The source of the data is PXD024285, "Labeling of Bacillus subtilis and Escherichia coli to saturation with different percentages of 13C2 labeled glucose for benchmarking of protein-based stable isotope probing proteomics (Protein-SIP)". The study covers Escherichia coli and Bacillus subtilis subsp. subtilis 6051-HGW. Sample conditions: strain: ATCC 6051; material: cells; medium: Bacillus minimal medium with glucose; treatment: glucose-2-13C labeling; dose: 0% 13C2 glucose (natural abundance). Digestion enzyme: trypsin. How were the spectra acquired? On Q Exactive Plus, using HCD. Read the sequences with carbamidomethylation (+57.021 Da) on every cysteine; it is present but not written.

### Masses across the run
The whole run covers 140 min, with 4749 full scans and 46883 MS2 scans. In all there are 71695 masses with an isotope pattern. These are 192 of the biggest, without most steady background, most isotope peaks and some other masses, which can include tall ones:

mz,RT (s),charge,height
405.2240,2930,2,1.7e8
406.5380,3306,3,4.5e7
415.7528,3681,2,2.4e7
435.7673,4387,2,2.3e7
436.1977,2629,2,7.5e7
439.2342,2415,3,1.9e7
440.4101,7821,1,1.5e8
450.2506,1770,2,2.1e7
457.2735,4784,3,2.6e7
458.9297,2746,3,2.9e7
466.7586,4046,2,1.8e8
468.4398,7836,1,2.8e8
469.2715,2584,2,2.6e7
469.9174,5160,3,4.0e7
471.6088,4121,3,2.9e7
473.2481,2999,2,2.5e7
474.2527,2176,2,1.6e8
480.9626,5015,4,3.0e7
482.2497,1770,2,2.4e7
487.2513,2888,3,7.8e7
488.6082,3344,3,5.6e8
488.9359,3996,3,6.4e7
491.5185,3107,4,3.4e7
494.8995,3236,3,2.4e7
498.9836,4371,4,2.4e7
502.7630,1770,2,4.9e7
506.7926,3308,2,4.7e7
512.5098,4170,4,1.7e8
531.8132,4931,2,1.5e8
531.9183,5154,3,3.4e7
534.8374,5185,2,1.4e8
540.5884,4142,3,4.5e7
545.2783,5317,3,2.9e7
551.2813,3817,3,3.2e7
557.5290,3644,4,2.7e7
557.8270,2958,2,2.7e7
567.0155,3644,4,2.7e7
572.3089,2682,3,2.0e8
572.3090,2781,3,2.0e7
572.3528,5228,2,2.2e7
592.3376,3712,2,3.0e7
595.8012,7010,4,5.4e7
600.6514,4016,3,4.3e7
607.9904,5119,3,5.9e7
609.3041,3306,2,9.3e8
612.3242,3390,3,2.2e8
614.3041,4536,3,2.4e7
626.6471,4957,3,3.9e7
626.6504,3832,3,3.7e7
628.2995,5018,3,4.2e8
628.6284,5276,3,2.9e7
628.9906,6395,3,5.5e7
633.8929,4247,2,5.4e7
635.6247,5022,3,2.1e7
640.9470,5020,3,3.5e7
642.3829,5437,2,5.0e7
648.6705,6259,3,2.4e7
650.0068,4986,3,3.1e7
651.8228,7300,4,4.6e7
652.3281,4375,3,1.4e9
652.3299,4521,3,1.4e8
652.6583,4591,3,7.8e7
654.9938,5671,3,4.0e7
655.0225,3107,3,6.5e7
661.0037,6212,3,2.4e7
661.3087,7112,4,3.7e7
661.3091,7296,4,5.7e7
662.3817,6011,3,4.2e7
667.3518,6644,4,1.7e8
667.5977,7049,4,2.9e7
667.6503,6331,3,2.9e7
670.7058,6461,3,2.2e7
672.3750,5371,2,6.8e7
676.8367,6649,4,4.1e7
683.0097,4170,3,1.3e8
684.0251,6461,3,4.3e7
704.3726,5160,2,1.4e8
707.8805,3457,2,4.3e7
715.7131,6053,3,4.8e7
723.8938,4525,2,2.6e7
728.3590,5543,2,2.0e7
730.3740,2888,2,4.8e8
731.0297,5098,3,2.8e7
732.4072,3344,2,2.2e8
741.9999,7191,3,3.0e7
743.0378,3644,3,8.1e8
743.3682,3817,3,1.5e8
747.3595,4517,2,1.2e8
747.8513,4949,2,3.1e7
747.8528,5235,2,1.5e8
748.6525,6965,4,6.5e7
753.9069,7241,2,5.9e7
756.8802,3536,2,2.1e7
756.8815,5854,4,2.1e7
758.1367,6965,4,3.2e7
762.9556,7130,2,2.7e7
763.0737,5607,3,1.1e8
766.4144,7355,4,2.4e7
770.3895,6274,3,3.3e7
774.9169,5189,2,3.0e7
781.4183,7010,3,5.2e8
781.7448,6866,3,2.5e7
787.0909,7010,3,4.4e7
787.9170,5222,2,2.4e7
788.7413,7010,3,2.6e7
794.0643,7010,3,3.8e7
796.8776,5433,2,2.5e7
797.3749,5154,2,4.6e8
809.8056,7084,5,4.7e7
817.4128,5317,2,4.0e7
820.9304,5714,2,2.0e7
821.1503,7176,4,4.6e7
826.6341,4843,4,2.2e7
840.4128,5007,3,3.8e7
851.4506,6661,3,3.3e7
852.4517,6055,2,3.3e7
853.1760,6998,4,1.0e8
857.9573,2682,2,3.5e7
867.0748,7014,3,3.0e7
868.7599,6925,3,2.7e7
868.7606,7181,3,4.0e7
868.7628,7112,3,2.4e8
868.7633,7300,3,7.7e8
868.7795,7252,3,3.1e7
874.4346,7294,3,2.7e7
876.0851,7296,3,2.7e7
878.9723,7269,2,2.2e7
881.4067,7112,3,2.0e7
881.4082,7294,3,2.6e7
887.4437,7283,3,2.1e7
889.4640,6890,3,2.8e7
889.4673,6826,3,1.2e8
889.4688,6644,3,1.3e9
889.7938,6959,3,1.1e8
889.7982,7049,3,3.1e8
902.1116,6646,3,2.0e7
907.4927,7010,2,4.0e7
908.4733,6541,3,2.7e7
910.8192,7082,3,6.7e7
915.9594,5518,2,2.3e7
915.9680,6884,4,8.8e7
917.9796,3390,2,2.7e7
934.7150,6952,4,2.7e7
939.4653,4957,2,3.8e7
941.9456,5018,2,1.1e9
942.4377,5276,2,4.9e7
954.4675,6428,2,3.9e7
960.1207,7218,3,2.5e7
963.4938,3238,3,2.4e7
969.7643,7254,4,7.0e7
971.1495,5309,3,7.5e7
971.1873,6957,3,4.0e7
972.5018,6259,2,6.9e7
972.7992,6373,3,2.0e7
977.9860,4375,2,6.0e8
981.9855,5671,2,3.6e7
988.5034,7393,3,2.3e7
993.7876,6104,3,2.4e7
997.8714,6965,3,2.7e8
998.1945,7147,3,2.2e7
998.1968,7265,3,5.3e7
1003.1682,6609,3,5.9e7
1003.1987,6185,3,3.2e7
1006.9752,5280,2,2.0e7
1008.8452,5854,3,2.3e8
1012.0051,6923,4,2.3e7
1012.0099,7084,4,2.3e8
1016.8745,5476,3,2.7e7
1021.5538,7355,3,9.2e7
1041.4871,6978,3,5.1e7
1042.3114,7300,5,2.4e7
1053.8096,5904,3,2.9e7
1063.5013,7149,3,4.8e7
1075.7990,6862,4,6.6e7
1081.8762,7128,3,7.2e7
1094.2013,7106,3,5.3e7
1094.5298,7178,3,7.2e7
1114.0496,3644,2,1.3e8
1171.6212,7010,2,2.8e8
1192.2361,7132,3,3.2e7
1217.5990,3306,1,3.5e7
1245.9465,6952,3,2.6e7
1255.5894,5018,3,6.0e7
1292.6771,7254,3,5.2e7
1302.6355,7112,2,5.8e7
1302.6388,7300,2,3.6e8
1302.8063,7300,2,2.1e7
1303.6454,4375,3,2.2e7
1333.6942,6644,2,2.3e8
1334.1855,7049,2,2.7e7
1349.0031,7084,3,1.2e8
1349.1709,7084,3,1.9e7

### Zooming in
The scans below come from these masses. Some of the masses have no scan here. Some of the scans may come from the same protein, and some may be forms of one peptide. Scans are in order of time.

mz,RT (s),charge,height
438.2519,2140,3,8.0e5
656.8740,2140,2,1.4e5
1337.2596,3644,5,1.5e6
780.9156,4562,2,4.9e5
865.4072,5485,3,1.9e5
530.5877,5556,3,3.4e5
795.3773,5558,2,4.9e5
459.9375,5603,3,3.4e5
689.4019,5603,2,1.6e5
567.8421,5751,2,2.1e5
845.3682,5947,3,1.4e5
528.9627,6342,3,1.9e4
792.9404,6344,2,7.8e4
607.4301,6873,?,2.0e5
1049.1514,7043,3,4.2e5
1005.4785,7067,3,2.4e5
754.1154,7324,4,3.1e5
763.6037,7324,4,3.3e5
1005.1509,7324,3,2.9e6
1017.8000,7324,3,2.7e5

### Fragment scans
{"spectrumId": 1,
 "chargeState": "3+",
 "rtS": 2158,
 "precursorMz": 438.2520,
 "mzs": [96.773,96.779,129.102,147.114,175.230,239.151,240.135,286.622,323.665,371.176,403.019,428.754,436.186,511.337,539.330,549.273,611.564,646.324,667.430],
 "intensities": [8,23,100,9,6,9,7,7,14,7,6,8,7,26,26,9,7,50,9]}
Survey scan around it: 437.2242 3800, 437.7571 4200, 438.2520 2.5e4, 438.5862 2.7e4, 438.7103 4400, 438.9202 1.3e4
Shortlist:
1) VRPSVKPICEK (0.99)
From: Large ribosomal subunit protein bL36 (rpmJ, P20278)
Annotation:
147.114 y1
436.186 y3
549.273 y4
646.324 y5
323.665 y5^2+
539.330 b5
667.430 b6
129.102 y1-H2O
239.151 b2-NH3
511.337 a5
371.176 internal PIC

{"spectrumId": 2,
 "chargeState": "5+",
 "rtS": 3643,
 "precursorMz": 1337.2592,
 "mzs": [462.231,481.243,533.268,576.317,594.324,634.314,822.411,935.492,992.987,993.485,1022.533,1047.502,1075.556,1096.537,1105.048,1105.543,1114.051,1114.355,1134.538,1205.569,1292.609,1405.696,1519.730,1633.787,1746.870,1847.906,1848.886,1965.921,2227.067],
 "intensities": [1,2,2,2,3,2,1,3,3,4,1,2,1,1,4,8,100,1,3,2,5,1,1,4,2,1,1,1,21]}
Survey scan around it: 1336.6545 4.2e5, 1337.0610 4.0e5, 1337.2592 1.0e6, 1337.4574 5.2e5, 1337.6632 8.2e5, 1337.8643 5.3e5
Shortlist: no reliable match

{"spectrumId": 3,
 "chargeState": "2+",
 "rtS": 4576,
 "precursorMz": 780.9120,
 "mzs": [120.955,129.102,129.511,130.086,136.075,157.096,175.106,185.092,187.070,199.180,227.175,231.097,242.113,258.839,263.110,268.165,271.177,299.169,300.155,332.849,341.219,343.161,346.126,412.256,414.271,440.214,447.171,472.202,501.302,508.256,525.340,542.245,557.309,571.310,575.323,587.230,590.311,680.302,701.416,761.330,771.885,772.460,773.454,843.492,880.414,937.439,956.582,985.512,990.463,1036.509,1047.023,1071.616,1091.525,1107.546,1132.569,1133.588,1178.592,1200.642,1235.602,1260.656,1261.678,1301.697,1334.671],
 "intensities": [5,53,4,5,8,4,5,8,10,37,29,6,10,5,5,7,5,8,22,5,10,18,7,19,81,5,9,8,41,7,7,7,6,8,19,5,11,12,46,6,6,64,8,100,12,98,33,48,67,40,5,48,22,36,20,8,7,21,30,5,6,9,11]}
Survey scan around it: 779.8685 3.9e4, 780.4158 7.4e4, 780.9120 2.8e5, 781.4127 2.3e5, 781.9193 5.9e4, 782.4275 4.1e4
Shortlist:
1) GTTTEDIAASISPGLK (0.99)
From: Threonine--tRNA ligase 1 (thrS, P18255)
Annotation:
414.271 y4
501.302 y5
701.416 y7
772.460 y8
843.492 y9
956.582 y10
1071.616 y11
1200.642 y12
1301.697 y13
129.102 y1-H2O
130.086 y1-NH3
242.113 b3-H2O
343.161 b4-H2O
472.202 b5-H2O
587.230 b6-H2O
268.165 internal PGL
300.155 internal DIA
346.126 internal TED
447.171 internal TTED

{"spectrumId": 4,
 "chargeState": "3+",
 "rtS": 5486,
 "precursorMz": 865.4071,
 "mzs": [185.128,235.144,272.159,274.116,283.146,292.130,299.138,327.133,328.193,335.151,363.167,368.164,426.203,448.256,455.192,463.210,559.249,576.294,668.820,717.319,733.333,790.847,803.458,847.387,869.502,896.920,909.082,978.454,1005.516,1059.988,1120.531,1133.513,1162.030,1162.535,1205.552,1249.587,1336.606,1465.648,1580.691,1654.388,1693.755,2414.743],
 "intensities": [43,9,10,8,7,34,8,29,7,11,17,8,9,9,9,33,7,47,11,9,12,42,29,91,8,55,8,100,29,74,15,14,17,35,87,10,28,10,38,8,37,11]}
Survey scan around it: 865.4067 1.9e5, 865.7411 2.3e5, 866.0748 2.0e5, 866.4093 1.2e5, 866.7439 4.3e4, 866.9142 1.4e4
Shortlist:
1) ALSGFYYVLDESEDSDKVIQCR (0.99)
From: Small ribosomal subunit biogenesis GTPase RsgA (rsgA, O34530)
Annotation:
335.151 y2
463.210 y3
576.294 y4
803.458 y6
1005.516 y8
1120.531 y9
1249.587 y10
1336.606 y11
668.820 y11^2+
1465.648 y12
733.333 y12^2+
1580.691 y13
790.847 y13^2+
1693.755 y14
847.387 y14^2+
896.920 y15^2+
978.454 y16^2+
1059.988 y17^2+
1133.513 y18^2+
1162.030 y19^2+
1205.552 y20^2+
185.128 b2
272.159 b3
274.116 internal SGF-H2O
292.130 internal SGF
299.138 internal YY-CO
327.133 internal YY
426.203 internal YYV
455.192 internal SGFY
1162.535 y19^2+ 13C

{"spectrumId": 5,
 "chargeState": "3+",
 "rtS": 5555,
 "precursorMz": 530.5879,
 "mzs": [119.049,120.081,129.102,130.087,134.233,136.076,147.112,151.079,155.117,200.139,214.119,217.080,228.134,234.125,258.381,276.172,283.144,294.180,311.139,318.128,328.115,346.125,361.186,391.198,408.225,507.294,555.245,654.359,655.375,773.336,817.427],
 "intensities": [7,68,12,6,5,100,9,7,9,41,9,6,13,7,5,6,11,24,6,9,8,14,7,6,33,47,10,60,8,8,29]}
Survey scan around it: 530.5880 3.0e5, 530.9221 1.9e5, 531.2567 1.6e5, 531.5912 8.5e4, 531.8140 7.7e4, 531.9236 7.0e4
Shortlist:
1) NIDETAEYFVNFK (0.99)
From: UPF0111 protein YkaA (ykaA, O34454)
Annotation:
147.112 y1
294.180 y2
408.225 y3
507.294 y4
654.359 y5
817.427 y6
228.134 b2
773.336 b7
129.102 y1-H2O
130.087 y1-NH3
276.172 y2-H2O
391.198 y3-NH3
555.245 b5-H2O
200.139 a2
214.119 internal VN
283.144 internal YF-CO
311.139 internal YF
328.115 internal DET-H2O
346.125 internal DET
361.186 internal FVN
120.081 imm(F)
136.076 imm(Y)

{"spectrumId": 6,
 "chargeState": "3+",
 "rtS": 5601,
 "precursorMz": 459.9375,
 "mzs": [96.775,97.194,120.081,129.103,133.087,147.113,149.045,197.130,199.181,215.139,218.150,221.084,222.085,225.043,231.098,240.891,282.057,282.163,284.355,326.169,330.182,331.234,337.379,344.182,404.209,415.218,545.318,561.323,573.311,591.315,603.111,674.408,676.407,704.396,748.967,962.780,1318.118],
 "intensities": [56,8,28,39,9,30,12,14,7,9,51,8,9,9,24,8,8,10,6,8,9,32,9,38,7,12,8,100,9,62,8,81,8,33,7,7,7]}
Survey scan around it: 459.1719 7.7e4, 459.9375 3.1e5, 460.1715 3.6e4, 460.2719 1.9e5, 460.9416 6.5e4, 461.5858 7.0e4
Shortlist:
1) DKFSLLLTEIAK (0.99)
From: UPF0111 protein YkaA (ykaA, O34454)
Annotation:
147.113 y1
218.150 y2
331.234 y3
561.323 y5
674.408 y6
591.315 b5
704.396 b6
129.103 y1-H2O
573.311 b5-H2O
676.407 a6
197.130 internal LT-H2O
215.139 internal LT
231.098 internal TE
326.169 internal LTE-H2O
344.182 internal LTE
415.218 internal TEIA
120.081 imm(F)

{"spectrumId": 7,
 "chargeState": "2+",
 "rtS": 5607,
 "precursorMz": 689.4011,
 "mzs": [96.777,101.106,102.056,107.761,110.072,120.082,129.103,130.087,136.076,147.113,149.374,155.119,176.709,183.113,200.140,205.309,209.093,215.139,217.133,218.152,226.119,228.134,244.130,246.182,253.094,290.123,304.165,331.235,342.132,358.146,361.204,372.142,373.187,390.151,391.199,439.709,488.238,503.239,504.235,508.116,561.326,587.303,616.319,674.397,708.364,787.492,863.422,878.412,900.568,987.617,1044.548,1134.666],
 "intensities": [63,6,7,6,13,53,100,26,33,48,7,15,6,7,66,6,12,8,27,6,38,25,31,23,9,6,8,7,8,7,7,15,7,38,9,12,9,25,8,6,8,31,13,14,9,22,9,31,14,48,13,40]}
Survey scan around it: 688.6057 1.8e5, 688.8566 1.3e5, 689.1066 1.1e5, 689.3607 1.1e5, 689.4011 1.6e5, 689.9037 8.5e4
Same neutral mass as scan 6, at another charge and at about the same time. The peaks in common include that scan's y1, y2, y3, y5 and y6.
Shortlist:
1) DKFSLLLTEIAK (0.99)
From: UPF0111 protein YkaA (ykaA, O34454)
Annotation:
147.113 y1
218.152 y2
331.235 y3
561.326 y5
674.397 y6
787.492 y7
900.568 y8
987.617 y9
1134.666 y10
244.130 b2
391.199 b3
129.103 y1-H2O
130.087 y1-NH3
200.140 y2-H2O
226.119 b2-H2O
373.187 b3-H2O
101.106 imm(K)
102.056 imm(E)
120.082 imm(F)

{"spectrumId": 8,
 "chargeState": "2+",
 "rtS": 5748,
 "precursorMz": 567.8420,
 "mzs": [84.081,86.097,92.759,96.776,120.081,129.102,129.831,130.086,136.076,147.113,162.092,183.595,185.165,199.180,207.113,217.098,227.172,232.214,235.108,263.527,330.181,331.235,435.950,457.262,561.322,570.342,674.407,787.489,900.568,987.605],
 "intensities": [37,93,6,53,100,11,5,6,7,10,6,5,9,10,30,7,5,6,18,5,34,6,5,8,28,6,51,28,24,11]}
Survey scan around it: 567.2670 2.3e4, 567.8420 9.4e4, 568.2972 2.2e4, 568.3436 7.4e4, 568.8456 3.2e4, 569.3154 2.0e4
Against scan 7, the neutral mass is about 243.12 Da lighter. The peaks in common include scan 7's y1, y3, y5, y6, y7, y8 and y9.
Shortlist:
1) FSLLLTEIAK (0.99)
From: UPF0111 protein YkaA (ykaA, O34454)
Annotation:
147.113 y1
331.235 y3
561.322 y5
674.407 y6
787.489 y7
900.568 y8
987.605 y9
235.108 b2
129.102 y1-H2O
130.086 y1-NH3
217.098 b2-H2O
330.181 b3-H2O
207.113 a2
457.262 internal LLTE
84.081 imm(K-NH3)
86.097 imm(L/I)
120.081 imm(F)

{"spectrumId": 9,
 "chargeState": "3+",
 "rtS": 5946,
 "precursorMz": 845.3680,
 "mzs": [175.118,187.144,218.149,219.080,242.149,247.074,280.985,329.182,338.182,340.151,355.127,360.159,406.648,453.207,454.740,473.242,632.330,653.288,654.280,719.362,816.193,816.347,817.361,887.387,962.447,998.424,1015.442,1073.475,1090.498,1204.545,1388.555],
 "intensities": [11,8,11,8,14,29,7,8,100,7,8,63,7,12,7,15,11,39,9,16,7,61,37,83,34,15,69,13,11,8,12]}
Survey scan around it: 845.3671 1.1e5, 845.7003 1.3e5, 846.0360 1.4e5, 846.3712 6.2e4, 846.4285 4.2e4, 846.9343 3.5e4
Shortlist:
1) MDLIEDQDTEDTIQAYAEDYR (0.99)
From: Small ribosomal subunit biogenesis GTPase RsgA (rsgA, O34530)
Annotation:
175.118 y1
338.182 y2
453.207 y3
653.288 y5
816.347 y6
887.387 y7
1015.442 y8
247.074 b2
360.159 b3
473.242 b4
998.424 y8-NH3
1388.555 b12-H2O
219.080 a2
242.149 internal IQ

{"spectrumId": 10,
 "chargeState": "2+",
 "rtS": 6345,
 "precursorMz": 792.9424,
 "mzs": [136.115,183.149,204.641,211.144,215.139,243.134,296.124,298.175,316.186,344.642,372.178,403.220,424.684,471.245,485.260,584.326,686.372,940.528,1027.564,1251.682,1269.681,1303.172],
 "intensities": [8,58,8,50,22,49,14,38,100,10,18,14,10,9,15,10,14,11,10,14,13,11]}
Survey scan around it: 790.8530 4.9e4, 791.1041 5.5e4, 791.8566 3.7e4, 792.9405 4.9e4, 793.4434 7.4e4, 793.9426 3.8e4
Shortlist:
1) LEEIVKDLIESPLS (0.99)
From: UDP-N-acetylmuramoyl-tripeptide--D-alanyl-D-alanine ligase (murF, P96613)
Annotation:
316.186 y3
403.220 y4
243.134 b2
372.178 b3
485.260 b4
584.326 b5
940.528 b8
1269.681 b11
298.175 y3-H2O
1251.682 b11-H2O
215.139 a2
183.149 internal PL-CO
211.144 internal PL
471.245 internal EEIV

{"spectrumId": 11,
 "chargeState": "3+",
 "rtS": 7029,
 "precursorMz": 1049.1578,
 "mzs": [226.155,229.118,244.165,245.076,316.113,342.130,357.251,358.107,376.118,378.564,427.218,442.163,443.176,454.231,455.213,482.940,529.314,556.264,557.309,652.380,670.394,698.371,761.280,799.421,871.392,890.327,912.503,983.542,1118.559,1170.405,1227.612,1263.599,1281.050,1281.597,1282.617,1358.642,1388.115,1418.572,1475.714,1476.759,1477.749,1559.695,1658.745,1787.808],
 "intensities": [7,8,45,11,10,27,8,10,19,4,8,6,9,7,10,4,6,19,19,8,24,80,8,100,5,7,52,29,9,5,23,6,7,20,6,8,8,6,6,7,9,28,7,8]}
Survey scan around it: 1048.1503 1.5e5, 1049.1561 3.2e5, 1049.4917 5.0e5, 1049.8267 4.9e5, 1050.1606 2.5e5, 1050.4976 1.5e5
Shortlist:
1) FGVGPVIEN(+0.98)GFYYDVEMDEAITPEDLPK (0.90)
From: Threonine--tRNA ligase 1 (thrS, P18255)
Annotation:
244.165 y2
357.251 y3
698.371 y6
912.503 y8
983.542 y9
1227.612 y11
1358.642 y12
557.309 b6
670.394 b7
799.421 b8
1118.559 b11
1281.597 b12
1559.695 b14
1658.745 b15
1787.808 b16
226.155 y2-H2O
652.380 b7-H2O
1263.599 b12-H2O
529.314 a6
229.118 internal VE
245.076 internal EN(+0.98)
316.113 internal DEA
342.130 internal PED
358.107 internal EMD-H2O
376.118 internal EMD
442.163 internal YYD
443.176 internal TPED
455.213 internal PEDL

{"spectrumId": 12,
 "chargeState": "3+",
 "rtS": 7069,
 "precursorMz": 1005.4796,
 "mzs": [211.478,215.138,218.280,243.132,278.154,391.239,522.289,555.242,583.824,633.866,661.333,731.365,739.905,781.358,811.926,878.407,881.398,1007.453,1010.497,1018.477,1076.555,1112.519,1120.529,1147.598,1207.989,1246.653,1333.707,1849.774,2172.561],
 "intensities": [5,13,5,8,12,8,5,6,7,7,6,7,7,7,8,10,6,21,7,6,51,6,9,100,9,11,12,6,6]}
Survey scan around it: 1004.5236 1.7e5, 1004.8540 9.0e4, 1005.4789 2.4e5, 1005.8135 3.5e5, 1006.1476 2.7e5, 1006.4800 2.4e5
Shortlist:
1) EIYETLEEIADSCQSVANN(+0.98)LETIIMK (0.45)
2) EIYETLEEIADSCQSVAN(+0.98)NLETIIMK (0.40)
From: UPF0111 protein YkaA (ykaA, O34454)
Annotation under the best match:
278.154 y2
391.239 y3
1076.555 y9
1147.598 y10
1246.653 y11
1333.707 y12
243.132 b2
878.407 b7
1007.453 b8
1120.529 b9
731.365 b6-H2O
1849.774 b16-H2O
215.138 a2

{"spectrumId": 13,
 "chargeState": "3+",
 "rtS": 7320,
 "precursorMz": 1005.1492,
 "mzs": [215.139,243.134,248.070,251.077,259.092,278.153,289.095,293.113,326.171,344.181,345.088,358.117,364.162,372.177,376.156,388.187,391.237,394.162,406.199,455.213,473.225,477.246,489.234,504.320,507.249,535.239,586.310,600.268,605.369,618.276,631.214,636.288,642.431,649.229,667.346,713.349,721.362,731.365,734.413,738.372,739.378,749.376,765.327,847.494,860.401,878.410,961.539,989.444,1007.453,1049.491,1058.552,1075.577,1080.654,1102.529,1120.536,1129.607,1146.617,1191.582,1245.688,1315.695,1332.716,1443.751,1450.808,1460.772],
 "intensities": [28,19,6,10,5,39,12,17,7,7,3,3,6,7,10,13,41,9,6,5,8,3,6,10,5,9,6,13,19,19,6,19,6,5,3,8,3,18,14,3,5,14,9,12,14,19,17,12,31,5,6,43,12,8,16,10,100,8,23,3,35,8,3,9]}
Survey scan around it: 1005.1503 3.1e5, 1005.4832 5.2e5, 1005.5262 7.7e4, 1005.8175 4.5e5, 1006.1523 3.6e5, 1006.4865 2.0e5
Shortlist:
1) EIYETLEEIADSCQSVANNLETIIMK (0.99)
From: UPF0111 protein YkaA (ykaA, O34454)
Annotation:
278.153 y2
391.237 y3
504.320 y4
605.369 y5
734.413 y6
847.494 y7
961.539 y8
1075.577 y9
1146.617 y10
1245.688 y11
1332.716 y12
1460.772 y13
243.134 b2
406.199 b3
535.239 b4
636.288 b5
749.376 b6
878.410 b7
1007.453 b8
1120.536 b9
1191.582 b10
1058.552 y9-NH3
1315.695 y12-NH3
1443.751 y13-NH3
388.187 b3-H2O
618.276 b5-H2O
731.365 b6-H2O
860.401 b7-H2O
989.444 b8-H2O
1102.529 b9-H2O
215.139 a2
248.070 internal SC
259.092 internal EE
289.095 internal CQ
293.113 internal YE
326.171 internal ETL-H2O
344.181 internal ETL
372.177 internal LEE
394.162 internal YET
473.225 internal ETLE

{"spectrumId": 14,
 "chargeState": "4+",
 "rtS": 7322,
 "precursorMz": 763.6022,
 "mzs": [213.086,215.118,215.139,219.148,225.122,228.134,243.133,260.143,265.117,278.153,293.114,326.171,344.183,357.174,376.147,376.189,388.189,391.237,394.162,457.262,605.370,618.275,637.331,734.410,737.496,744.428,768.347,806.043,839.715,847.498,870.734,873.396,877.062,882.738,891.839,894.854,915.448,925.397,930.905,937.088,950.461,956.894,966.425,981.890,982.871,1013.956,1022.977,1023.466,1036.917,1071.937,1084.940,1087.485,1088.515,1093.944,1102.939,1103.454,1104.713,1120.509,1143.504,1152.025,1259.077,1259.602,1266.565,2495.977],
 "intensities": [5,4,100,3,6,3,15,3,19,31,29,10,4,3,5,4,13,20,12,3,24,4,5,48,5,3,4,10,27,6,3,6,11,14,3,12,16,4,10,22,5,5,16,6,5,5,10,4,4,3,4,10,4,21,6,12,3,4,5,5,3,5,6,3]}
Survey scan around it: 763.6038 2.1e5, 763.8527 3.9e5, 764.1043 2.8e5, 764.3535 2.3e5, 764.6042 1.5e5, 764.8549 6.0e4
Shortlist:
1) EIYETLEEIADSCQSVANNLETIIMK plus a calcium ion in place of two protons (+37.947 Da), site not determined (0.40)
From: UPF0111 protein YkaA (ykaA, O34454), if the peptide is right
Annotation:
278.153 y2
391.237 y3
605.370 y5
734.410 y6
847.498 y7
930.905 y16^2+
966.425 y17^2+
1022.977 y18^2+
1087.485 y19^2+
1152.025 y20^2+
1259.077 y22^2+
243.133 b2
260.143 y2-H2O
1013.956 y18-H2O^2+
1143.504 y20-NH3^2+
225.122 b2-H2O
388.189 b3-H2O
618.275 b5-H2O
215.139 a2
228.134 internal NL
265.117 internal YE-CO
293.114 internal YE
326.171 internal ETL-H2O
344.183 internal ETL
357.174 internal NLE
376.147 internal YET-H2O
394.162 internal YET
457.262 internal LETI

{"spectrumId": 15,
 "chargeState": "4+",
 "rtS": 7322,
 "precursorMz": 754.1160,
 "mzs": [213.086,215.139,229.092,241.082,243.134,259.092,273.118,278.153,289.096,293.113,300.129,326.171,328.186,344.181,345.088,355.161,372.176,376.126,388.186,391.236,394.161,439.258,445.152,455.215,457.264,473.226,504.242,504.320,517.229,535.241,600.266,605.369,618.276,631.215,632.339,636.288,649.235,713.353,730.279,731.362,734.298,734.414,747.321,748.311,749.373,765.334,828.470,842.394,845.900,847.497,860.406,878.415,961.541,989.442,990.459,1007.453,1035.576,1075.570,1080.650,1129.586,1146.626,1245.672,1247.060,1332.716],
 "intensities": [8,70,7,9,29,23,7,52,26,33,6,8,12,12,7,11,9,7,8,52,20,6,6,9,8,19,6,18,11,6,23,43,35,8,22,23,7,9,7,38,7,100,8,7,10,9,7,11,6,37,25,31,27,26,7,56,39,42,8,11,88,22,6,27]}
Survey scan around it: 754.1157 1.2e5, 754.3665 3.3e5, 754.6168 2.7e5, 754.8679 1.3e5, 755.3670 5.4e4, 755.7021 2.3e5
The same neutral mass as scan 13, in a different charge state and at about the same time. Shared peaks include that scan's y5, y6, y7, y8, y9, y10, y11 and y12.
Shortlist:
1) EIYETLEEIADSCQSVANNLETIIMK (0.99)
From: UPF0111 protein YkaA (ykaA, O34454)
Annotation:
278.153 y2
391.236 y3
504.320 y4
605.369 y5
734.414 y6
847.497 y7
961.541 y8
1075.570 y9
1146.626 y10
1245.672 y11
1332.716 y12
243.134 b2
535.241 b4
636.288 b5
749.373 b6
878.415 b7
1007.453 b8
1129.586 y10-NH3
845.900 y15-NH3^2+
388.186 b3-H2O
517.229 b4-H2O
618.276 b5-H2O
731.362 b6-H2O
860.406 b7-H2O
989.442 b8-H2O
215.139 a2
229.092 internal NN
241.082 internal EE-H2O
259.092 internal EE
289.096 internal CQ
293.113 internal YE
300.129 internal ANN
326.171 internal ETL-H2O
344.181 internal ETL
372.176 internal LEE
376.126 internal SCQ
394.161 internal YET
457.264 internal LETI
473.226 internal ETLE

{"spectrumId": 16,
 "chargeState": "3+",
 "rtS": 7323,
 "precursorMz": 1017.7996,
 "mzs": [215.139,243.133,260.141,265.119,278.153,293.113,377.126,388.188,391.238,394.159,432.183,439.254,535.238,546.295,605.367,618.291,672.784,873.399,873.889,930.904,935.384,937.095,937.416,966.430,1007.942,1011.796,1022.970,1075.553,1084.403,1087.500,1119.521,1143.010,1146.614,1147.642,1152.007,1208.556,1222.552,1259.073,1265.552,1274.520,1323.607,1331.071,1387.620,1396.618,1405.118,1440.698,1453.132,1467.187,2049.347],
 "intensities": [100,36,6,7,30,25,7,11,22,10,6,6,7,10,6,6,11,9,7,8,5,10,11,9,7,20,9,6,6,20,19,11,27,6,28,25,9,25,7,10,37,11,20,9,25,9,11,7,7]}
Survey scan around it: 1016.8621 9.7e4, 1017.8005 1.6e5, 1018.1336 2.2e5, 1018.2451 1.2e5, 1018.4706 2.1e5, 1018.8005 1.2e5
Relative to scan 15, this peptide measures about 37.94 Da heavier. The peaks in common include scan 15's b2, b4, y2, y3, y5 and y10.
Shortlist:
1) EIYETLEEIADSCQSVANNLETIIMK plus a calcium ion in place of two protons (+37.947 Da), site not determined (0.90)
From: UPF0111 protein YkaA (ykaA, O34454)
Annotation:
278.153 y2
391.238 y3
605.367 y5
1146.614 y10
930.904 y16^2+
966.430 y17^2+
1022.970 y18^2+
1087.500 y19^2+
1152.007 y20^2+
1208.556 y21^2+
1259.073 y22^2+
1323.607 y23^2+
1405.118 y24^2+
243.133 b2
535.238 b4
260.141 y2-H2O
1143.010 y20-H2O^2+
1396.618 y24-NH3^2+
388.188 b3-H2O
215.139 a2
1011.796 precursor-H2O^3+
265.119 internal YE-CO
293.113 internal YE
394.159 internal YET

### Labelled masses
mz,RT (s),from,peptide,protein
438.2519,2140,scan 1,VRPSVKPICEK,rpmJ
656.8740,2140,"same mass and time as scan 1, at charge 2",VRPSVKPICEK,rpmJ
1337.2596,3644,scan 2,unknown,-
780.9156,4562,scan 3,GTTTEDIAASISPGLK,thrS
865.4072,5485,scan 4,ALSGFYYVLDESEDSDKVIQCR,rsgA
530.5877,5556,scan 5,NIDETAEYFVNFK,ykaA
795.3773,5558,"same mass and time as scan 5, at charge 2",NIDETAEYFVNFK,ykaA
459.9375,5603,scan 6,DKFSLLLTEIAK,ykaA
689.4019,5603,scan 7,DKFSLLLTEIAK,ykaA
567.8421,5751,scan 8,FSLLLTEIAK,ykaA
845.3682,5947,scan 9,MDLIEDQDTEDTIQAYAEDYR,rsgA
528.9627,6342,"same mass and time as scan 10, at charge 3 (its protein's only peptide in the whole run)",LEEIVKDLIESPLS,murF (rests on one peptide)
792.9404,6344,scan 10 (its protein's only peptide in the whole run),LEEIVKDLIESPLS,murF (rests on one peptide)
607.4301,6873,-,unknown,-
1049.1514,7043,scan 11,FGVGPVIEN(+0.98)GFYYDVEMDEAITPEDLPK,thrS
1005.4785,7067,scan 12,EIYETLEEIADSCQSVANN(+0.98)LETIIMK (site uncertain),ykaA
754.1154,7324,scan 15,EIYETLEEIADSCQSVANNLETIIMK,ykaA
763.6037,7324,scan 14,EIYETLEEIADSCQSVANNLETIIMK with a calcium ion in place of two protons (+37.947 Da); the site is not settled (only a guess),"ykaA, if the peptide is right"
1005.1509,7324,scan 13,EIYETLEEIADSCQSVANNLETIIMK,ykaA
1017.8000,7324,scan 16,"EIYETLEEIADSCQSVANNLETIIMK and a calcium ion in place of two protons (+37.947 Da), position not fixed by the fragments",ykaA

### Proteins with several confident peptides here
- Scans 3 and 11: 2 peptides of Threonine--tRNA ligase 1 (thrS, P18255). These scans cover residues 20-35 and 95-122 of its 643 residues.
- Scans 4 and 9: 2 peptides of Small ribosomal subunit biogenesis GTPase RsgA (rsgA, O34530). These scans cover residues 9-30 and 118-138 of its 298 residues.
- Scans 5, 6, 7, 8, 12, 13, 15 and 16: 4 peptides of UPF0111 protein YkaA (ykaA, O34454). These scans cover residues 7-31 and 178-203 of its 205 residues. Scan 14 may belong here too.